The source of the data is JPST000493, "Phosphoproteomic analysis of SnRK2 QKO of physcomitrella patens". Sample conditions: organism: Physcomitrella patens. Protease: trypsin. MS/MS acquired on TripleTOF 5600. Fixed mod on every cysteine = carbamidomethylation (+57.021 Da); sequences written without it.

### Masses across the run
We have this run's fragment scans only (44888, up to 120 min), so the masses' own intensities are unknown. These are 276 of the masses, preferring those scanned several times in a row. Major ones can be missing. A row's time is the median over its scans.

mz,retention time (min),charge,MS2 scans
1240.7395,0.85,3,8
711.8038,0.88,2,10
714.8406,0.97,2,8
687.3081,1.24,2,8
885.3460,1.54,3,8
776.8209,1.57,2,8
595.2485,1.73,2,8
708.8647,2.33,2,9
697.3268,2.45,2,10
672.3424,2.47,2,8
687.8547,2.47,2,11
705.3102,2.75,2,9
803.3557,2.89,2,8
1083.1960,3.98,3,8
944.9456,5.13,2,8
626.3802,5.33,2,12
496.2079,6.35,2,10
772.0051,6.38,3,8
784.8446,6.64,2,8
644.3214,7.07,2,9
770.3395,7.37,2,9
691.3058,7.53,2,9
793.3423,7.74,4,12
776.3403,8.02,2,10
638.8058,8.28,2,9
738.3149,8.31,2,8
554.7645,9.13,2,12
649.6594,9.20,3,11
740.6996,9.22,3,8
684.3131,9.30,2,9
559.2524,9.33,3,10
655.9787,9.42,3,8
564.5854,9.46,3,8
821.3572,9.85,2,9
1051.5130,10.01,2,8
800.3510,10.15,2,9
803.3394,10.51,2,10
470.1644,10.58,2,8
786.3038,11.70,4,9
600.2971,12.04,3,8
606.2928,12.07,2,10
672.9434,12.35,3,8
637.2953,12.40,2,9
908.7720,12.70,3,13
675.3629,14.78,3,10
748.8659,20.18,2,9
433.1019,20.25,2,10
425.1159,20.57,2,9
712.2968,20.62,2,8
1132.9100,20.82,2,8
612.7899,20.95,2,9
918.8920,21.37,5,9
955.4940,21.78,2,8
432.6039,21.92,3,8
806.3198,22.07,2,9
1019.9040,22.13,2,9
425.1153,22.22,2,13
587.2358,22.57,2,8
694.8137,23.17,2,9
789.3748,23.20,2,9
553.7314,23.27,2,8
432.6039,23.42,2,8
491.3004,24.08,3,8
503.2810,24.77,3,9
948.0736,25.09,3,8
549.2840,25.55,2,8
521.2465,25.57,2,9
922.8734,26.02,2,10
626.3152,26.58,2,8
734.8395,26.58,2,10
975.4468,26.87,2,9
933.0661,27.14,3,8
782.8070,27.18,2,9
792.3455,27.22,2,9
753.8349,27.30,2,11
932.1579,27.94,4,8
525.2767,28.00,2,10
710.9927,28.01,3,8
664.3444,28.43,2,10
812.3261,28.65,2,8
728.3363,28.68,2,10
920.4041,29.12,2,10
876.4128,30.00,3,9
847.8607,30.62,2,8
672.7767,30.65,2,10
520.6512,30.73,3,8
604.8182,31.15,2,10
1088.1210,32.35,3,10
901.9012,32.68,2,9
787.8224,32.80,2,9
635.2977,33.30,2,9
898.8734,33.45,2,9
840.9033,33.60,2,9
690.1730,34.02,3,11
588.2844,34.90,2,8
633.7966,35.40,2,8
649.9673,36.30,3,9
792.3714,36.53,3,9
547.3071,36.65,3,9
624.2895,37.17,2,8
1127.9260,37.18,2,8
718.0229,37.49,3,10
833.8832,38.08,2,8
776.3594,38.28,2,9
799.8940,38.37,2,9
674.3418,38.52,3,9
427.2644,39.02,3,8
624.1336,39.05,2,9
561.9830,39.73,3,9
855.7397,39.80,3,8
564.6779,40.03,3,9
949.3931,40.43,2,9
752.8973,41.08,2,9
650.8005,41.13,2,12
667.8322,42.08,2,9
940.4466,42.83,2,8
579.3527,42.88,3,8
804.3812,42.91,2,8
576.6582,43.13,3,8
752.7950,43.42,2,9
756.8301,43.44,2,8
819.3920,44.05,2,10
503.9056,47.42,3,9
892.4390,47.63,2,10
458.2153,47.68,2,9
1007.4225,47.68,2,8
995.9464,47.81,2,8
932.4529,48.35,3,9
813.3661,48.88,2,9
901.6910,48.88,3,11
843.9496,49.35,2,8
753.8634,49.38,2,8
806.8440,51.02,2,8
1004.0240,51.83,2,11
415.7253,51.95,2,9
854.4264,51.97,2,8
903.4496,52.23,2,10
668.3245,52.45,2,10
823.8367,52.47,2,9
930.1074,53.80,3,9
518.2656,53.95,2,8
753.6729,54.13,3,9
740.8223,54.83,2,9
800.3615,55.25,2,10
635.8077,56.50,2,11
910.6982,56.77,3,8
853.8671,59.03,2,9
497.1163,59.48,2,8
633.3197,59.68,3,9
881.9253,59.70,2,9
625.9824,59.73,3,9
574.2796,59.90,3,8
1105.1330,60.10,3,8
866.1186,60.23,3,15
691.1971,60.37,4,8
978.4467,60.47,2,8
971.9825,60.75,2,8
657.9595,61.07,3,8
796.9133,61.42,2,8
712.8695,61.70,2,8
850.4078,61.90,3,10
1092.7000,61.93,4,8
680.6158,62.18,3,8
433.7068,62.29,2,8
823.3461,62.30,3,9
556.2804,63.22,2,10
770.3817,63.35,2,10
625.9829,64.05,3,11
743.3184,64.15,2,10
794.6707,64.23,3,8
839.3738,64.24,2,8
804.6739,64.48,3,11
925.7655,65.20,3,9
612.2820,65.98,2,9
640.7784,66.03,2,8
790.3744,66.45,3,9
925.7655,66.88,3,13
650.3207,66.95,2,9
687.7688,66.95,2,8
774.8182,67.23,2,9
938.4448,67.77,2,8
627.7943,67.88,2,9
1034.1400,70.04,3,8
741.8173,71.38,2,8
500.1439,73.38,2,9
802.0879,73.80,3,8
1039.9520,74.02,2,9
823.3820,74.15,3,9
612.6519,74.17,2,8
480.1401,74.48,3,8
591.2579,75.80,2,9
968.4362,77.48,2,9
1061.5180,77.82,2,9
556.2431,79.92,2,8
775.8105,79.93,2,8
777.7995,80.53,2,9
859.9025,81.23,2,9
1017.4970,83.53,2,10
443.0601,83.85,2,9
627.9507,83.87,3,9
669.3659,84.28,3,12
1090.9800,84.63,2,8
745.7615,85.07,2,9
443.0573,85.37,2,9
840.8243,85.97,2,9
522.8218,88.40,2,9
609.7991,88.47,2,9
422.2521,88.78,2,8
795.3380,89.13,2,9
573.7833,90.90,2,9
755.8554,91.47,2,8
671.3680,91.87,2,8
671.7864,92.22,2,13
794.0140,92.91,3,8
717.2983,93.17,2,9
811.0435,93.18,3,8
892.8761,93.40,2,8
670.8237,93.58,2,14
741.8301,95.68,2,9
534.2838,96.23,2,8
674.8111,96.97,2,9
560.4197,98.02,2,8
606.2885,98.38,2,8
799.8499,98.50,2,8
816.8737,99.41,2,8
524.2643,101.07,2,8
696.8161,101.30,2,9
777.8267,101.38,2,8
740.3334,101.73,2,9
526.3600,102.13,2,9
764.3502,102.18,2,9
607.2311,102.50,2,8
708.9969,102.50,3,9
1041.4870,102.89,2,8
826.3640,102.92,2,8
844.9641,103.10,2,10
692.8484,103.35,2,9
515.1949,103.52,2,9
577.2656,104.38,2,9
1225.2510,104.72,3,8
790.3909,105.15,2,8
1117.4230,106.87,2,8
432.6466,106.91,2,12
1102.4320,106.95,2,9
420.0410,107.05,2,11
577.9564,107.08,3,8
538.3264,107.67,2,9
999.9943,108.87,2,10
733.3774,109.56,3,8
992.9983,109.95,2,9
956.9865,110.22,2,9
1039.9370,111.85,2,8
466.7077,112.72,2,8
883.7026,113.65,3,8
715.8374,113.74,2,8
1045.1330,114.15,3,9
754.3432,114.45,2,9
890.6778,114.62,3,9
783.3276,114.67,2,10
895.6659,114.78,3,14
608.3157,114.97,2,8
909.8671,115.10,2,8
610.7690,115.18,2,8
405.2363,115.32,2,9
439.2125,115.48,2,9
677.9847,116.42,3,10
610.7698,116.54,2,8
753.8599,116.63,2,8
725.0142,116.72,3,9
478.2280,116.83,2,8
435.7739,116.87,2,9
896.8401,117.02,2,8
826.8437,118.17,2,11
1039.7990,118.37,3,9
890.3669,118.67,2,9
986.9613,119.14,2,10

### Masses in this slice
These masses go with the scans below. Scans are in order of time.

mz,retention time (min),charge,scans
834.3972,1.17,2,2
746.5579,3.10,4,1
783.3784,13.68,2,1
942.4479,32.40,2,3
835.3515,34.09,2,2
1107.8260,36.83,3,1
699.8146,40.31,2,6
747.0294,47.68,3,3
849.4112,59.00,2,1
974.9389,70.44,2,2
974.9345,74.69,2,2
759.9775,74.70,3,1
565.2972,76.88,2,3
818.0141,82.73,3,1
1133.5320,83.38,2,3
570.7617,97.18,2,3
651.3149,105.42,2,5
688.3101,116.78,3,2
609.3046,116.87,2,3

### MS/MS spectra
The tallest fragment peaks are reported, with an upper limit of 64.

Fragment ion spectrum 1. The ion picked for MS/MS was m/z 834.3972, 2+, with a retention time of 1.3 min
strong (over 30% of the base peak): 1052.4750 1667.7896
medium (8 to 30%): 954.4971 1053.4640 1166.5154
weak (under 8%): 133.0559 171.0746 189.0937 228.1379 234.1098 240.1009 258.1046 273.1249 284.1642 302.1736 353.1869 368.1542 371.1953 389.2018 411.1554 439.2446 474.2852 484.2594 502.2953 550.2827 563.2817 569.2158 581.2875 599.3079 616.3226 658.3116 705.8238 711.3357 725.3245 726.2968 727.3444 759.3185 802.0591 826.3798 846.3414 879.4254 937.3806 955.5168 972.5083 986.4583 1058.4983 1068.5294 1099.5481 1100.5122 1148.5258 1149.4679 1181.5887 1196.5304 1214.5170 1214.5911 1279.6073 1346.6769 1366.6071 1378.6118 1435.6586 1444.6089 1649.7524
Best candidate: ISTSINPETSVQS(ph)PK [0.85]; ISTSINPETS(ph)VQSPK [0.05]
Positional isomers that this scan does not fully resolve.
Fragment annotation (top candidate): 284.1642 -> b3-H2O | 302.1736 -> b3 | 371.1953 -> b4-H2O | 389.2018 -> b4 | 502.2953 -> b5 | 599.3079 -> b6-NH3 | 616.3226 -> b6 | 725.3245 -> y6 | 826.3798 -> y7 | 954.4971 -> y9-H3PO4 | 1052.4750 -> y9 | 1068.5294 -> y10-H3PO4 | 1148.5258 -> y10-H2O | 1149.4679 -> y10-NH3 | 1166.5154 -> y10 | 1279.6073 -> y11 | 1366.6071 -> y12 | 1667.7896 -> parent

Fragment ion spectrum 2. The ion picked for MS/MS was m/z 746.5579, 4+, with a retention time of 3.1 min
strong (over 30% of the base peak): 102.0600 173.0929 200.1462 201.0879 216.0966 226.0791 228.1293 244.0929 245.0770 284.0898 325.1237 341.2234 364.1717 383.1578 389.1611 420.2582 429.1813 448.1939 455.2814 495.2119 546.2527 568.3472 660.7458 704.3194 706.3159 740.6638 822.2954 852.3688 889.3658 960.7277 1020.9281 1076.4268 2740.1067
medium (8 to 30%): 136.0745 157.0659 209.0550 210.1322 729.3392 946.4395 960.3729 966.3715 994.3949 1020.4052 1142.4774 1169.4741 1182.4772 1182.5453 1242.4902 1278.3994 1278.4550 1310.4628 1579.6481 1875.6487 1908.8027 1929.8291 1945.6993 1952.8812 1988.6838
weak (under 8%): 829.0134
Best candidate: NEGQAEADEPEHVEEHTDMEDSKDEL [0.60]
Fragment annotation: 216.0966 -> a2 | 226.0791 -> b2-H2O | 244.0929 -> b2 | 284.0898 -> b3-NH3 | 429.1813 -> b4 | 706.3159 -> y6 | 1076.4268 -> y18-NH3 2+ | 1142.4774 -> y19 2+ | 1169.4741 -> y20-NH3 2+ | 1182.4772 -> y10 | 1242.4902 -> y21 2+ | 2740.1067 -> y24

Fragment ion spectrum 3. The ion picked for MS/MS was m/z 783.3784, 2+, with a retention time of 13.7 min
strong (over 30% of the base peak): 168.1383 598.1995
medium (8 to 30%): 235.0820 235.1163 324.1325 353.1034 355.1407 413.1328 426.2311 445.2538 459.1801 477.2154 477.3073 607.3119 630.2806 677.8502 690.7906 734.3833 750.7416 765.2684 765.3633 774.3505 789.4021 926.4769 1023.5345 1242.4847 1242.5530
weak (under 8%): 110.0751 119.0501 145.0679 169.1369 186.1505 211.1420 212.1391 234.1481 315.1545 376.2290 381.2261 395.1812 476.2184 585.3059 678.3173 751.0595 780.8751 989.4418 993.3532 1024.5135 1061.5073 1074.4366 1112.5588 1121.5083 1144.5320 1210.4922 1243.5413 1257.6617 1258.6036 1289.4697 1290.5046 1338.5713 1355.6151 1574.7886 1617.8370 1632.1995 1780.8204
Best candidate: LPPHPHS(ph)LPEFSK [0.99]
Fragment annotation: 211.1420 -> b2 | 234.1481 -> y2 | 445.2538 -> b4 | 607.3119 -> y5 | 677.8502 -> y12-H3PO4 2+ | 678.3173 -> y11 2+ | 734.3833 -> parent-H3PO4 2+ | 789.4021 -> y7-H3PO4 | 926.4769 -> y8-H3PO4 | 1023.5345 -> y9-H3PO4 | 1121.5083 -> y9 | 1257.6617 -> y11-H3PO4 | 1338.5713 -> y11-NH3 | 1355.6151 -> y11

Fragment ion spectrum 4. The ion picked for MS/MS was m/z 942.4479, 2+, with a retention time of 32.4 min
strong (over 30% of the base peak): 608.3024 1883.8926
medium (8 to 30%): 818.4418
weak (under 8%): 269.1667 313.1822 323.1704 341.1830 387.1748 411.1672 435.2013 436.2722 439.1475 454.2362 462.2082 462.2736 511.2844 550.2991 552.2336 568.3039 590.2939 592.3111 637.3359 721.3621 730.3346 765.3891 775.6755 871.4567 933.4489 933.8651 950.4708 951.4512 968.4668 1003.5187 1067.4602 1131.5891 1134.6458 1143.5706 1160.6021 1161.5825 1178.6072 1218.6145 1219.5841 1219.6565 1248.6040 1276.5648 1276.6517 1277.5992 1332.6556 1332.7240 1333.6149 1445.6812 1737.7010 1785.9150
Best candidate: TS(ph)GLLNSQGQPIPGSGYK [0.55]; T(ph)SGLLNSQGQPIPGSGYK [0.35]
Positional isomers that this scan does not fully resolve.
Fragment annotation (top candidate): 341.1830 -> b4-H3PO4 | 454.2362 -> y4 | 552.2336 -> b5 | 568.3039 -> b6-H3PO4 | 590.2939 -> y6-H2O | 608.3024 -> y6 | 818.4418 -> y8 | 933.4489 -> parent-H2O 2+ | 968.4668 -> b10-H3PO4 | 1003.5187 -> y10 | 1131.5891 -> y11 | 1178.6072 -> b12-H3PO4 | 1218.6145 -> y12 | 1332.6556 -> y13 | 1883.8926 -> parent

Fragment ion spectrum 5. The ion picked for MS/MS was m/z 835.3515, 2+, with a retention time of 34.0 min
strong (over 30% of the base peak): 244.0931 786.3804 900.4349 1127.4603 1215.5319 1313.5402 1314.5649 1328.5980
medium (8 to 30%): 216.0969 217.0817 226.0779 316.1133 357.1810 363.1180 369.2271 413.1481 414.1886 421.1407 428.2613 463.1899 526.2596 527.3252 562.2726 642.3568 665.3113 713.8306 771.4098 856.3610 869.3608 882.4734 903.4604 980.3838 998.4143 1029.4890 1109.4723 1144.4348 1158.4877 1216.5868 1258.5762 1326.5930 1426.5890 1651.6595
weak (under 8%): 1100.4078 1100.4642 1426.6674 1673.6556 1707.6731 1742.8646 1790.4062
Best candidate: NEIGEEEEDVLS(ph)AR [0.99]
Fragment annotation: 216.0969 -> a2 | 226.0779 -> b2-H2O | 244.0931 -> b2 | 316.1133 -> int. GEE | 357.1810 -> b3 | 413.1481 -> y3 | 428.2613 -> y4-H3PO4 | 527.3252 -> y5-H3PO4 | 642.3568 -> y6-H3PO4 | 771.4098 -> y7-H3PO4 | 869.3608 -> y7 | 900.4349 -> y8-H3PO4 | 998.4143 -> y8 | 1029.4890 -> y9-H3PO4 | 1109.4723 -> y9-H2O | 1127.4603 -> y9 | 1215.5319 -> y11-H3PO4 | 1313.5402 -> y11 | 1326.5930 -> b12-H3PO4 | 1426.5890 -> y12

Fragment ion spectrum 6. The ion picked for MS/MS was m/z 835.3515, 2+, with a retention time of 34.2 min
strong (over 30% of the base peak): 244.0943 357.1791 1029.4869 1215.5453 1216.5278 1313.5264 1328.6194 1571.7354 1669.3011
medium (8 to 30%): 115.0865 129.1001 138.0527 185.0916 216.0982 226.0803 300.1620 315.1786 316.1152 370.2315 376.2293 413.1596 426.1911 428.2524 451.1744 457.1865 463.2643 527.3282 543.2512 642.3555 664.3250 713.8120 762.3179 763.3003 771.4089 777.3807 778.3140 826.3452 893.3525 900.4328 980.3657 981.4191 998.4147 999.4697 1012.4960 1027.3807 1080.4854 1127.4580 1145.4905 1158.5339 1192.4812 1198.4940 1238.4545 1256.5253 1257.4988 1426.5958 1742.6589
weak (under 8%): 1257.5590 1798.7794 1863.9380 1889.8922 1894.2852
Same precursor as scan 5 and at about the same time. Shared peaks include that scan's b2, b3, y8, y9, y11 and y12.
Best candidate: NEIGEEEEDVLS(ph)AR [0.99]
Fragment annotation: 216.0982 -> a2 | 226.0803 -> b2-H2O | 244.0943 -> b2 | 315.1786 -> y3-H3PO4 | 316.1152 -> int. GEE | 357.1791 -> b3 | 413.1596 -> y3 | 426.1911 -> y7-H2O 2+ | 527.3282 -> y5-H3PO4 | 543.2512 -> b5 | 642.3555 -> y6-H3PO4 | 713.8120 -> y12 2+ | 771.4089 -> y7-H3PO4 | 826.3452 -> parent-H2O 2+ | 900.4328 -> y8-H3PO4 | 998.4147 -> y8 | 1027.3807 -> b9-H2O | 1029.4869 -> y9-H3PO4 | 1127.4580 -> y9 | 1158.5339 -> y10-H3PO4 | 1215.5453 -> y11-H3PO4 | 1256.5253 -> y10 | 1257.5590 -> b11 | 1313.5264 -> y11 | 1328.6194 -> y12-H3PO4 | 1426.5958 -> y12

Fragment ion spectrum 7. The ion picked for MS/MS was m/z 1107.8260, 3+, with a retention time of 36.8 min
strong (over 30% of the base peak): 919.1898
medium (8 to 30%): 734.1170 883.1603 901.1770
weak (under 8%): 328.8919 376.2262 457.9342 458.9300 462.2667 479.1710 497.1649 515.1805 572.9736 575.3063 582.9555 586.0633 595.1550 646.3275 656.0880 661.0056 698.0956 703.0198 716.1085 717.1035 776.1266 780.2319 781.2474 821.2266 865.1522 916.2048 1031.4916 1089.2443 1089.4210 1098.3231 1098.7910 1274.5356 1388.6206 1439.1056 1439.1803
Best candidate: EDTVTADDVSGAKEEQVEEEEQEQAGEIEK [0.60]
Fragment annotation: 575.3063 -> y5 | 1031.4916 -> y9 | 1274.5356 -> b23 2+ | 1388.6206 -> y25 2+

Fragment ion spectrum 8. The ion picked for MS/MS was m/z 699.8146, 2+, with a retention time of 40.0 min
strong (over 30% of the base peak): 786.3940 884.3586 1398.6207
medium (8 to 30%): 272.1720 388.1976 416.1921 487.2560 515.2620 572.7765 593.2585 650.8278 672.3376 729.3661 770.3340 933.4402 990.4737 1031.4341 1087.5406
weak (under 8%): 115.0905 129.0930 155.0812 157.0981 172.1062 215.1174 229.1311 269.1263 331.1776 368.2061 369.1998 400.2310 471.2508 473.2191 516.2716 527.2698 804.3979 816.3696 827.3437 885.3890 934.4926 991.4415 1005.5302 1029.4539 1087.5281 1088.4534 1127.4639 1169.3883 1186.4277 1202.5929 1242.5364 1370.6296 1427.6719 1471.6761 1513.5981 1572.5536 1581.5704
Best candidate: VGGPGFGGPSFS(ph)PR [0.85]; VGGPGFGGPS(ph)FSPR [0.10]
Positional isomers that this scan does not fully resolve.
Fragment annotation (top candidate): 155.0812 -> int. GP | 157.0981 -> b2 | 269.1263 -> int. GGPG | 272.1720 -> y2 | 416.1921 -> int. PGFGG | 515.2620 -> b6 | 572.7765 -> y12-H3PO4 2+ | 593.2585 -> y11 2+ | 650.8278 -> parent-H3PO4 2+ | 672.3376 -> y6-H3PO4 | 729.3661 -> y7-H3PO4 | 770.3340 -> y6 | 786.3940 -> y8-H3PO4 | 827.3437 -> y7 | 884.3586 -> y8 | 933.4402 -> y9-H3PO4 | 990.4737 -> y10-H3PO4 | 1031.4341 -> y9 | 1087.5281 -> y11-H3PO4 | 1088.4534 -> y10 | 1127.4639 -> b12 | 1242.5364 -> y12 | 1398.6207 -> parent

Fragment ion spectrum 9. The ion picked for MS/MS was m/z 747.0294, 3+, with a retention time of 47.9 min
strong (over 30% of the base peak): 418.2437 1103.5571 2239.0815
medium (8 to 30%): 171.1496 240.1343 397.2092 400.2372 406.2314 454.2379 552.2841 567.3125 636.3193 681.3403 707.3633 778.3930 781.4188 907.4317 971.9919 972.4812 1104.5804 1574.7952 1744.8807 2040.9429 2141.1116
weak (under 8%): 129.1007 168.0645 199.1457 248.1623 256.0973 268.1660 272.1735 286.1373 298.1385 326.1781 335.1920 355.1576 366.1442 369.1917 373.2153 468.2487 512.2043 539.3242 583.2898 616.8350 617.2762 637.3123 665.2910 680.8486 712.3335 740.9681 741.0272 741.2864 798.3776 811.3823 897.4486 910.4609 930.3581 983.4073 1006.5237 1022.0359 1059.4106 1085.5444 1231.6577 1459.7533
Best candidate: VVS(ph)EGIDVEKPVEAATEASTK [0.99]
Fragment annotation: 171.1496 -> a2 | 199.1457 -> b2 | 248.1623 -> y2 | 268.1660 -> b3-H3PO4 | 335.1920 -> y3 | 366.1442 -> b3 | 397.2092 -> b4-H3PO4 | 406.2314 -> y4 | 454.2379 -> b5-H3PO4 | 468.2487 -> int. PVEAA | 552.2841 -> y11 2+ | 567.3125 -> b6-H3PO4 | 636.3193 -> y6 | 665.2910 -> b6 | 680.8486 -> y13 2+ | 707.3633 -> y7 | 741.0272 -> parent-H2O 3+ | 778.3930 -> y8 | 781.4188 -> b8-H3PO4 | 907.4317 -> y9 | 910.4609 -> b9-H3PO4 | 971.9919 -> y19-H3PO4 2+ | 1006.5237 -> y10 | 1085.5444 -> y11-H2O | 1103.5571 -> y11 | 1231.6577 -> y12 | 1459.7533 -> y14 | 1574.7952 -> y15 | 1744.8807 -> y17 | 2040.9429 -> y19 | 2239.0815 -> parent

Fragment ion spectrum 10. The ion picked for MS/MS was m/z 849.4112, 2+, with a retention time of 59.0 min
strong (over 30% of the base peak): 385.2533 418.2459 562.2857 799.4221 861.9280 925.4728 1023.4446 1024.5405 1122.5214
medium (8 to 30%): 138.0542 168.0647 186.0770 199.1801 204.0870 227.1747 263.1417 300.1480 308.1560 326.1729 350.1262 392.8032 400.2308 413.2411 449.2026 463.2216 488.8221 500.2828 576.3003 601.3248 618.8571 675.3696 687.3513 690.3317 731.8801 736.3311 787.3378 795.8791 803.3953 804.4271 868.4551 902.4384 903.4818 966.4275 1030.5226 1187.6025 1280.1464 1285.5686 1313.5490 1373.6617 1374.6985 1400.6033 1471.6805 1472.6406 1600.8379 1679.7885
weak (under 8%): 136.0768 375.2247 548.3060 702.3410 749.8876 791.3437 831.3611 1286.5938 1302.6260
Best candidate: IIADYVGS(ph)PTTDPLR [0.99]
Fragment annotation: 136.0768 -> imm Y | 199.1801 -> a2 | 227.1747 -> b2 | 385.2533 -> y3 | 413.2411 -> b4 | 449.2026 -> int. ADYV | 500.2828 -> y4 | 548.3060 -> a5 | 576.3003 -> b5 | 601.3248 -> y5 | 675.3696 -> b6 | 687.3513 -> y13-H3PO4 2+ | 736.3311 -> y13 2+ | 799.4221 -> y7 | 868.4551 -> y8-H3PO4 | 925.4728 -> y9-H3PO4 | 966.4275 -> y8 | 1023.4446 -> y9 | 1024.5405 -> y10-H3PO4 | 1122.5214 -> y10 | 1187.6025 -> y11-H3PO4 | 1285.5686 -> y11 | 1302.6260 -> y12-H3PO4 | 1313.5490 -> b12 | 1373.6617 -> y13-H3PO4 | 1400.6033 -> y12

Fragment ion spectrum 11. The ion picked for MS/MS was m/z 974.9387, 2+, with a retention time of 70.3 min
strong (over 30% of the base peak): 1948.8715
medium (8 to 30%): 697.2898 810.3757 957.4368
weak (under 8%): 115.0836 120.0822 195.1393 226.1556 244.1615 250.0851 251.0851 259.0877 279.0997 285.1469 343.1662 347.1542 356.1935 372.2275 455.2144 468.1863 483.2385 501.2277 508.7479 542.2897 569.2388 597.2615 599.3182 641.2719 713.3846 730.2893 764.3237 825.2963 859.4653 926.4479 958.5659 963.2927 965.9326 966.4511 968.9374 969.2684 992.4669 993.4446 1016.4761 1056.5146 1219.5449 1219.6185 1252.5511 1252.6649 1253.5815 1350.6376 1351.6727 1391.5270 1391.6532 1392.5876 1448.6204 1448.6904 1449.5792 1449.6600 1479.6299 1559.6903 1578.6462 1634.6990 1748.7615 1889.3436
Best candidate: SLNGEGGDYVFLGATGS(ph)PK [0.98]
Fragment annotation: 120.0822 -> imm F | 226.1556 -> y2-H2O | 244.1615 -> y2 | 468.1863 -> y4 | 501.2277 -> b5 | 542.2897 -> y6-H3PO4 | 569.2388 -> y5 | 597.2615 -> b7-H2O | 599.3182 -> y7-H3PO4 | 697.2898 -> y7 | 730.2893 -> b8 | 810.3757 -> y8 | 859.4653 -> y9-H3PO4 | 957.4368 -> y9 | 965.9326 -> parent-H2O 2+ | 1056.5146 -> y10 | 1448.6204 -> y14 | 1559.6903 -> y15-H2O | 1634.6990 -> y16 | 1748.7615 -> y17 | 1948.8715 -> parent

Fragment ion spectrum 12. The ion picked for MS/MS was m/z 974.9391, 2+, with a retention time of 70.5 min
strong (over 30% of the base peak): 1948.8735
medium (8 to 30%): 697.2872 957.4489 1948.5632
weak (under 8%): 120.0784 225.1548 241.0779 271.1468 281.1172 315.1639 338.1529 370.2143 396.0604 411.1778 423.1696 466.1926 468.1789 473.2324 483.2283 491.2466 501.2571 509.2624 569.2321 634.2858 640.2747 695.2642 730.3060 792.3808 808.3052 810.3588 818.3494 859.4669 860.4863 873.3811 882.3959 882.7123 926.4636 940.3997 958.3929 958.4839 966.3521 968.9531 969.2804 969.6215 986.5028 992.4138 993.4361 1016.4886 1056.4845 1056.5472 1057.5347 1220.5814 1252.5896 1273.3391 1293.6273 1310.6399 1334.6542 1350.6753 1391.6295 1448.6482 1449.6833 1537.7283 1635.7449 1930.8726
The same precursor as scan 11 and at about the same time. Shared peaks include that scan's b8, y4, y5, y7, y9 and y14.
Best candidate: SLNGEGGDYVFLGATGS(ph)PK [0.98]
Fragment annotation: 120.0784 -> imm F | 315.1639 -> b3 | 370.2143 -> y4-H3PO4 | 468.1789 -> y4 | 483.2283 -> b5-H2O | 569.2321 -> y5 | 640.2747 -> y6 | 697.2872 -> y7 | 730.3060 -> b8 | 792.3808 -> y8-H2O | 859.4669 -> y9-H3PO4 | 940.3997 -> y9-NH3 | 957.4489 -> y9 | 992.4138 -> b10 | 1252.5896 -> b12 | 1293.6273 -> y13-H3PO4 | 1350.6753 -> y14-H3PO4 | 1391.6295 -> y13 | 1448.6482 -> y14 | 1948.8735 -> parent

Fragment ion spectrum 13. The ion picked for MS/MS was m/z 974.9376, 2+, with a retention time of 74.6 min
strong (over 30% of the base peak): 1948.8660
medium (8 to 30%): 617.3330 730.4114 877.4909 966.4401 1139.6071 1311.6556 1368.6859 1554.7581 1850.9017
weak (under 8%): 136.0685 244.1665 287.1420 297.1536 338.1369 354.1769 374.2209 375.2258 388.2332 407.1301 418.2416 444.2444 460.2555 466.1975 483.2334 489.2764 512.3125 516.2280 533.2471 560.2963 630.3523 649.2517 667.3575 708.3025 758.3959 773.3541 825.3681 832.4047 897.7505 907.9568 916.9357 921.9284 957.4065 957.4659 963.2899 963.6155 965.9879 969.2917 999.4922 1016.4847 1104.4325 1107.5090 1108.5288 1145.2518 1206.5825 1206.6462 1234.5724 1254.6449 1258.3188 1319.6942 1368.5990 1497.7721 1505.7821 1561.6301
Best candidate: S(ph)LNGEGGDYVFLGATGSPK [0.99]
Fragment annotation: 244.1665 -> y2 | 297.1536 -> b3-H3PO4 | 354.1769 -> b4-H3PO4 | 489.2764 -> y5 | 560.2963 -> y6 | 617.3330 -> y7 | 730.4114 -> y8 | 877.4909 -> y9 | 966.4401 -> parent-NH3 2+ | 1139.6071 -> y11 | 1234.5724 -> b12-H3PO4 | 1254.6449 -> y12 | 1311.6556 -> y13 | 1368.6859 -> y14 | 1554.7581 -> y16 | 1561.6301 -> b15 | 1948.8660 -> parent

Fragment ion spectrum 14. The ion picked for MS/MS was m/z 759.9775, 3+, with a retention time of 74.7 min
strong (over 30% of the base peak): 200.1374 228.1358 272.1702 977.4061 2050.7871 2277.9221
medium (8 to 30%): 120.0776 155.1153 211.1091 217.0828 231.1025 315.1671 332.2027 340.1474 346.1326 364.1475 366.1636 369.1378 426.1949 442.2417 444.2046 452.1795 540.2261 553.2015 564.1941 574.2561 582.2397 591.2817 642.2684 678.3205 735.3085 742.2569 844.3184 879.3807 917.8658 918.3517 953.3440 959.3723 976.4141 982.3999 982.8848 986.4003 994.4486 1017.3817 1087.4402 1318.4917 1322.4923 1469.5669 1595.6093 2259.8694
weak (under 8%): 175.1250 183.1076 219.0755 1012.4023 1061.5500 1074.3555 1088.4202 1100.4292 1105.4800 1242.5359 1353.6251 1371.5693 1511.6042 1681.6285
Best candidate: NLSEFSMFTEDGGEGHST(ph)PR [0.80]; NLSEFSMFTEDGGEGHS(ph)TPR [0.20]
Positional isomers that this scan does not fully resolve.
Fragment annotation (top candidate): 200.1374 -> a2 | 211.1091 -> b2-NH3 | 217.0828 -> int. SE | 228.1358 -> b2 | 272.1702 -> y2 | 315.1671 -> b3 | 426.1949 -> b4-H2O | 442.2417 -> y4-H3PO4 | 444.2046 -> b4 | 452.1795 -> y8-NH3 2+ | 540.2261 -> y4 | 574.2561 -> b5-NH3 | 591.2817 -> b5 | 678.3205 -> b6 | 844.3184 -> y15 2+ | 917.8658 -> y16 2+ | 959.3723 -> y9-H2O | 994.4486 -> y10-H3PO4 | 1017.3817 -> y18-NH3 2+ | 1322.4923 -> y12 | 1371.5693 -> y13-H3PO4 | 1469.5669 -> y13 | 2050.7871 -> y18 | 2277.9221 -> parent

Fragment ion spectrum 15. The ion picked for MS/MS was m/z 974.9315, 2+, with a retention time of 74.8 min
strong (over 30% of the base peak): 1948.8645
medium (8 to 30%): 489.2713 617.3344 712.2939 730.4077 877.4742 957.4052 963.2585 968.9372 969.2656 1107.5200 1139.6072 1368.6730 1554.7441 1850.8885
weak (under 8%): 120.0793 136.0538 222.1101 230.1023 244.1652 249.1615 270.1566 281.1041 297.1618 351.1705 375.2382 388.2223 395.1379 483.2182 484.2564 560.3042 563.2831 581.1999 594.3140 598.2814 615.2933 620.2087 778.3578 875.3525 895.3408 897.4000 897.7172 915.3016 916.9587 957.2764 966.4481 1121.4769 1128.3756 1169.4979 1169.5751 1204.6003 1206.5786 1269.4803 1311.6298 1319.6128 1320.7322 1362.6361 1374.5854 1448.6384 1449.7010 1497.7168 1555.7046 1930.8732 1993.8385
Same precursor as scan 13 and at about the same time. The peaks in common include scan 13's y5, y6, y7, y8, y9, y11, y14 and y16.
Best candidate: S(ph)LNGEGGDYVFLGATGSPK [0.90]
Fragment annotation: 120.0793 -> imm F | 244.1652 -> y2 | 388.2223 -> y4 | 395.1379 -> b3 | 483.2182 -> b5-H3PO4 | 489.2713 -> y5 | 560.3042 -> y6 | 581.1999 -> b5 | 617.3344 -> y7 | 620.2087 -> b6-H2O | 712.2939 -> b8-H3PO4 | 730.4077 -> y8 | 875.3525 -> b9-H3PO4 | 877.4742 -> y9 | 1121.4769 -> b11-H3PO4 | 1139.6072 -> y11 | 1362.6361 -> b14-H3PO4 | 1368.6730 -> y14 | 1497.7168 -> y15 | 1554.7441 -> y16 | 1948.8645 -> parent

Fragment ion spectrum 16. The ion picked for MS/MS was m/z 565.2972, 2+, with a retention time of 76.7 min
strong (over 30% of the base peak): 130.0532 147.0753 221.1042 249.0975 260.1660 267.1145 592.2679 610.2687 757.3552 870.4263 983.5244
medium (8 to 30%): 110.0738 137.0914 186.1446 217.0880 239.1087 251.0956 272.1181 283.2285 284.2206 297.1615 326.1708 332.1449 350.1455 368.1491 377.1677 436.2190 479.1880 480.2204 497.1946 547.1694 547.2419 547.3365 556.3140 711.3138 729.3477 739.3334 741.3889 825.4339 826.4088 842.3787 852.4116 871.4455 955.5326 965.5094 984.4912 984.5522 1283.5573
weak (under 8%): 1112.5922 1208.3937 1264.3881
Best candidate: EHTELFLLQ [0.99]
Fragment annotation: 110.0738 -> imm H | 147.0753 -> y1 | 239.1087 -> a2 | 249.0975 -> b2-H2O | 350.1455 -> b3-H2O | 368.1491 -> b3 | 479.1880 -> b4-H2O | 497.1946 -> b4 | 592.2679 -> b5-H2O | 610.2687 -> b5 | 729.3477 -> a6 | 739.3334 -> b6-H2O | 757.3552 -> b6 | 852.4116 -> b7-H2O | 870.4263 -> b7 | 965.5094 -> b8-H2O | 983.5244 -> b8

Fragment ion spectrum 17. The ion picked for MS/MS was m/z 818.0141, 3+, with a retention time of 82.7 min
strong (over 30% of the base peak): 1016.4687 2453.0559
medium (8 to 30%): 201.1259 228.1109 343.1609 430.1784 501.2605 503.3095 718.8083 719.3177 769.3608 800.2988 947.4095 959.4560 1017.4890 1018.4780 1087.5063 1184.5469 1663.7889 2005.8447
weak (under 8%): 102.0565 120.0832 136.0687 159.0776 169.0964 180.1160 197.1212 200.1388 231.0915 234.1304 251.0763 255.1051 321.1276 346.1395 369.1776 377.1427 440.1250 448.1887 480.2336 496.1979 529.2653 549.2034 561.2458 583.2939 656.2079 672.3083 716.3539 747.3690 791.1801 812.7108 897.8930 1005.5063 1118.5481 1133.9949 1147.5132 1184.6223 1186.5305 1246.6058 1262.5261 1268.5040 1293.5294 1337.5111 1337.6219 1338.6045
Best candidate: ADGGFIMSAS(ph)HNPAGPDEDWGIK [0.55]; ADGGFIMS(ph)ASHNPAGPDEDWGIK [0.30]
Positional isomers that this scan does not fully resolve.
Fragment annotation (top candidate): 102.0565 -> imm E | 120.0832 -> imm F | 159.0776 -> a2 | 430.1784 -> b5-H2O | 448.1887 -> b5 | 480.2336 -> y8 2+ | 747.3690 -> y6 | 959.4560 -> y8 | 1016.4687 -> y9 | 1087.5063 -> y10 | 1184.5469 -> y11 | 1338.6045 -> b14-H3PO4

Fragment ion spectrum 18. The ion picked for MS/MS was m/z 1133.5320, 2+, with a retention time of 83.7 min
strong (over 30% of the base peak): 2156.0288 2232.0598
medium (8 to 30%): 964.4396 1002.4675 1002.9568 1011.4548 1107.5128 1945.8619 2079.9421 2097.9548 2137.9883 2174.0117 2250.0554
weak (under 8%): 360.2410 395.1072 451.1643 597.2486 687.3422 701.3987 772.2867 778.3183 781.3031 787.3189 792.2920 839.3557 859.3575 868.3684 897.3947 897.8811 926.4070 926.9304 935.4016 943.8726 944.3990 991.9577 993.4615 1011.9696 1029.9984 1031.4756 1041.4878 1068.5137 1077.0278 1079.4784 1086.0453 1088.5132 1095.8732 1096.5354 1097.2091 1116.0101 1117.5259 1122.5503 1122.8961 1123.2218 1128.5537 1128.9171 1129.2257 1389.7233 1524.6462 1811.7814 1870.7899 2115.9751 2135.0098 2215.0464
Best candidate: not identified

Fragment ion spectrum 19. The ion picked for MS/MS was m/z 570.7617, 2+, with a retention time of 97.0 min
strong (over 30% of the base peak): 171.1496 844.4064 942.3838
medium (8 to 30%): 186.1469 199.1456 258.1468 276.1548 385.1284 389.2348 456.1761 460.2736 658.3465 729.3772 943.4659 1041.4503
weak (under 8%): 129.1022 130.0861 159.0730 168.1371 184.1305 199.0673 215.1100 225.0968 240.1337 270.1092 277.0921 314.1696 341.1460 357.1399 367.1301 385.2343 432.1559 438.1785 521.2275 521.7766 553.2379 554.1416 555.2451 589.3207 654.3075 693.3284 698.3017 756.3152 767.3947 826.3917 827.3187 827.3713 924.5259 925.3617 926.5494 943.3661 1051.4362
Best candidate: VVDAS(ph)EAIEK [0.99]
Fragment annotation: 129.1022 -> y1-H2O | 130.0861 -> y1-NH3 | 171.1496 -> a2 | 199.1456 -> b2 | 258.1468 -> y2-H2O | 276.1548 -> y2 | 314.1696 -> b3 | 389.2348 -> y3 | 460.2736 -> y4 | 521.2275 -> y9 2+ | 521.7766 -> parent-H3PO4 2+ | 589.3207 -> y5 | 654.3075 -> b7-H3PO4 | 658.3465 -> y6-H3PO4 | 729.3772 -> y7-H3PO4 | 756.3152 -> y6 | 767.3947 -> b8-H3PO4 | 844.4064 -> y8-H3PO4 | 925.3617 -> y8-NH3 | 942.3838 -> y8 | 943.4659 -> y9-H3PO4 | 1041.4503 -> y9

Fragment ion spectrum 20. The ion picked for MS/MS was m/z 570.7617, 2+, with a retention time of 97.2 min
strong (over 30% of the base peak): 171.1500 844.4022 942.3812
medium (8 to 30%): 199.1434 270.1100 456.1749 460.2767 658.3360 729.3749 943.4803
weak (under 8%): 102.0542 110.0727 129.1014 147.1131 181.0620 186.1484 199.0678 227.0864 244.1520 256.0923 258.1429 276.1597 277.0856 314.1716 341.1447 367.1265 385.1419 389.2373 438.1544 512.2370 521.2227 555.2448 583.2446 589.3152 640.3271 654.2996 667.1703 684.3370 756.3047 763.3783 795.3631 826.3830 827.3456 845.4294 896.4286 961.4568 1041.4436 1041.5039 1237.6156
The same precursor as scan 19 and at about the same time. Shared peaks include that scan's y2, y3, y4, y5, y6, y8, y9 and y9 2+.
Best candidate: VVDAS(ph)EAIEK [0.99]
Fragment annotation: 102.0542 -> imm E | 129.1014 -> y1-H2O | 147.1131 -> y1 | 171.1500 -> a2 | 199.1434 -> b2 | 258.1429 -> y2-H2O | 276.1597 -> y2 | 314.1716 -> b3 | 389.2373 -> y3 | 460.2767 -> y4 | 521.2227 -> y9 2+ | 589.3152 -> y5 | 654.2996 -> b7-H3PO4 | 658.3360 -> y6-H3PO4 | 729.3749 -> y7-H3PO4 | 756.3047 -> y6 | 827.3456 -> y7 | 844.4022 -> y8-H3PO4 | 896.4286 -> b9-H3PO4 | 942.3812 -> y8 | 943.4803 -> y9-H3PO4 | 1041.4436 -> y9

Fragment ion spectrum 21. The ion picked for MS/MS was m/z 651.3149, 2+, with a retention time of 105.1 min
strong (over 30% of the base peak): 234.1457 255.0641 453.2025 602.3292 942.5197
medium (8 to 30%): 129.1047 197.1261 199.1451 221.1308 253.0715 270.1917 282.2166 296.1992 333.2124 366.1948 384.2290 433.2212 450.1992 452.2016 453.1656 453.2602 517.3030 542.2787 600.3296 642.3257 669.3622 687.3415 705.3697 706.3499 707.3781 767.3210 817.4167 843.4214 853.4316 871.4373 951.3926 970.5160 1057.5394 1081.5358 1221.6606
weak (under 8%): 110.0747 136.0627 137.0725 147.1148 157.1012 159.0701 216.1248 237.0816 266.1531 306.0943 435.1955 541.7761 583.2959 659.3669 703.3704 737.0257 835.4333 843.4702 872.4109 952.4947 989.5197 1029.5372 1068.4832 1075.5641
Best candidate: RLNS(ph)FSPSVSK [0.90]; RLNSFS(ph)PSVSK [0.05]
Positional isomers that this scan does not fully resolve.
Fragment annotation (top candidate): 147.1148 -> y1 | 234.1457 -> y2 | 270.1917 -> b2 | 333.2124 -> y3 | 384.2290 -> b3 | 453.2602 -> b4-H3PO4 | 517.3030 -> y5 | 600.3296 -> b5-H3PO4 | 602.3292 -> parent-H3PO4 2+ | 767.3210 -> b6-H2O | 871.4373 -> b8-H3PO4 | 951.3926 -> b8-H2O | 970.5160 -> b9-H3PO4 | 1057.5394 -> b10-H3PO4 | 1068.4832 -> b9

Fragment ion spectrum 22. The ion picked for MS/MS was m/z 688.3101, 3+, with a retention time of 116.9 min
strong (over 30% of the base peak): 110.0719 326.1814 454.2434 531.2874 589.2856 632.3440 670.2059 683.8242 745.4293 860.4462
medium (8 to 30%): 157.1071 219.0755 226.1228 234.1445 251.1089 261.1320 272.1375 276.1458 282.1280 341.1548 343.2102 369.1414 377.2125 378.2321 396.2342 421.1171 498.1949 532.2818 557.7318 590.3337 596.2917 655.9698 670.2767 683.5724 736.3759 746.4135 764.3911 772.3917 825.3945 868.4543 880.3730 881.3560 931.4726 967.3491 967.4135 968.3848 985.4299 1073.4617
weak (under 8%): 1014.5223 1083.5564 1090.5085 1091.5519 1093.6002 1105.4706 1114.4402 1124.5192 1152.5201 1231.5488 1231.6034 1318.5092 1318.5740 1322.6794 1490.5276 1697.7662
Best candidate: RDS(ph)LSTSASM(ox)ADLTSTPAR [0.75]; RDSLS(ph)TSASM(ox)ADLTSTPAR [0.10]; RDSLSTS(ph)ASM(ox)ADLTSTPAR [0.05]
Positional isomers that this scan does not fully resolve.
Fragment annotation (top candidate): 272.1375 -> b2 | 326.1814 -> y3-NH3 | 341.1548 -> b3-H3PO4 | 343.2102 -> y3 | 421.1171 -> b3-H2O | 454.2434 -> b4-H3PO4 | 531.2874 -> y5 | 632.3440 -> y6 | 745.4293 -> y7 | 860.4462 -> y8 | 880.3730 -> b8-H2O | 881.3560 -> b8-NH3 | 931.4726 -> y9 | 968.3848 -> b9-NH3 | 1014.5223 -> y10-CH4SO | 1114.4402 -> b10-H2O | 1318.5092 -> b12

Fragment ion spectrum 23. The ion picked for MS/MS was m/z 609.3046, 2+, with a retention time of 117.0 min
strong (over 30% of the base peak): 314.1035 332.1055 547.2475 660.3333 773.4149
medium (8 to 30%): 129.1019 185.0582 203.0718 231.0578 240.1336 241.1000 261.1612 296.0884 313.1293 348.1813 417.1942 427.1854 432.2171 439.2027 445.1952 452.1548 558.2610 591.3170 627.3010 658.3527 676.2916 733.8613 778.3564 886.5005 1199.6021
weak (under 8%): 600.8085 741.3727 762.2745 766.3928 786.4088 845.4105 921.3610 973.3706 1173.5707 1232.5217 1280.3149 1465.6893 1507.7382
Best candidate: DDTIILDGGGNK [0.99]
Fragment annotation: 129.1019 -> y1-H2O | 231.0578 -> b2 | 314.1035 -> b3-H2O | 332.1055 -> b3 | 427.1854 -> b4-H2O | 432.2171 -> y5 | 445.1952 -> b4 | 547.2475 -> y6 | 660.3333 -> y7 | 773.4149 -> y8 | 886.5005 -> y9

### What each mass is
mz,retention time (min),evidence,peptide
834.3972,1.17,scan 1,ISTSINPETSVQS(ph)PK (site uncertain)
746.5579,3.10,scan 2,NEGQAEADEPEHVEEHTDMEDSKDEL (uncertain)
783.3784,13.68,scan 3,LPPHPHS(ph)LPEFSK
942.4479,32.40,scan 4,TS(ph)GLLNSQGQPIPGSGYK (site uncertain)
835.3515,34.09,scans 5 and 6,NEIGEEEEDVLS(ph)AR
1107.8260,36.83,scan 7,EDTVTADDVSGAKEEQVEEEEQEQAGEIEK (uncertain)
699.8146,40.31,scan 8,VGGPGFGGPSFS(ph)PR (site uncertain)
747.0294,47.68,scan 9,VVS(ph)EGIDVEKPVEAATEASTK
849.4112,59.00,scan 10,IIADYVGS(ph)PTTDPLR
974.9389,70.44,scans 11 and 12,SLNGEGGDYVFLGATGS(ph)PK
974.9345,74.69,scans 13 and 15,S(ph)LNGEGGDYVFLGATGSPK
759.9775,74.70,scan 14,NLSEFSMFTEDGGEGHST(ph)PR (site uncertain)
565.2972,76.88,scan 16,EHTELFLLQ
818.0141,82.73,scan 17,ADGGFIMSAS(ph)HNPAGPDEDWGIK (site uncertain)
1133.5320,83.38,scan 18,unlabelled
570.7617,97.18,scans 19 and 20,VVDAS(ph)EAIEK
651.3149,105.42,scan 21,RLNS(ph)FSPSVSK (site uncertain)
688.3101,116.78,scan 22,RDS(ph)LSTSASM(ox)ADLTSTPAR (site uncertain)
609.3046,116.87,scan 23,DDTIILDGGGNK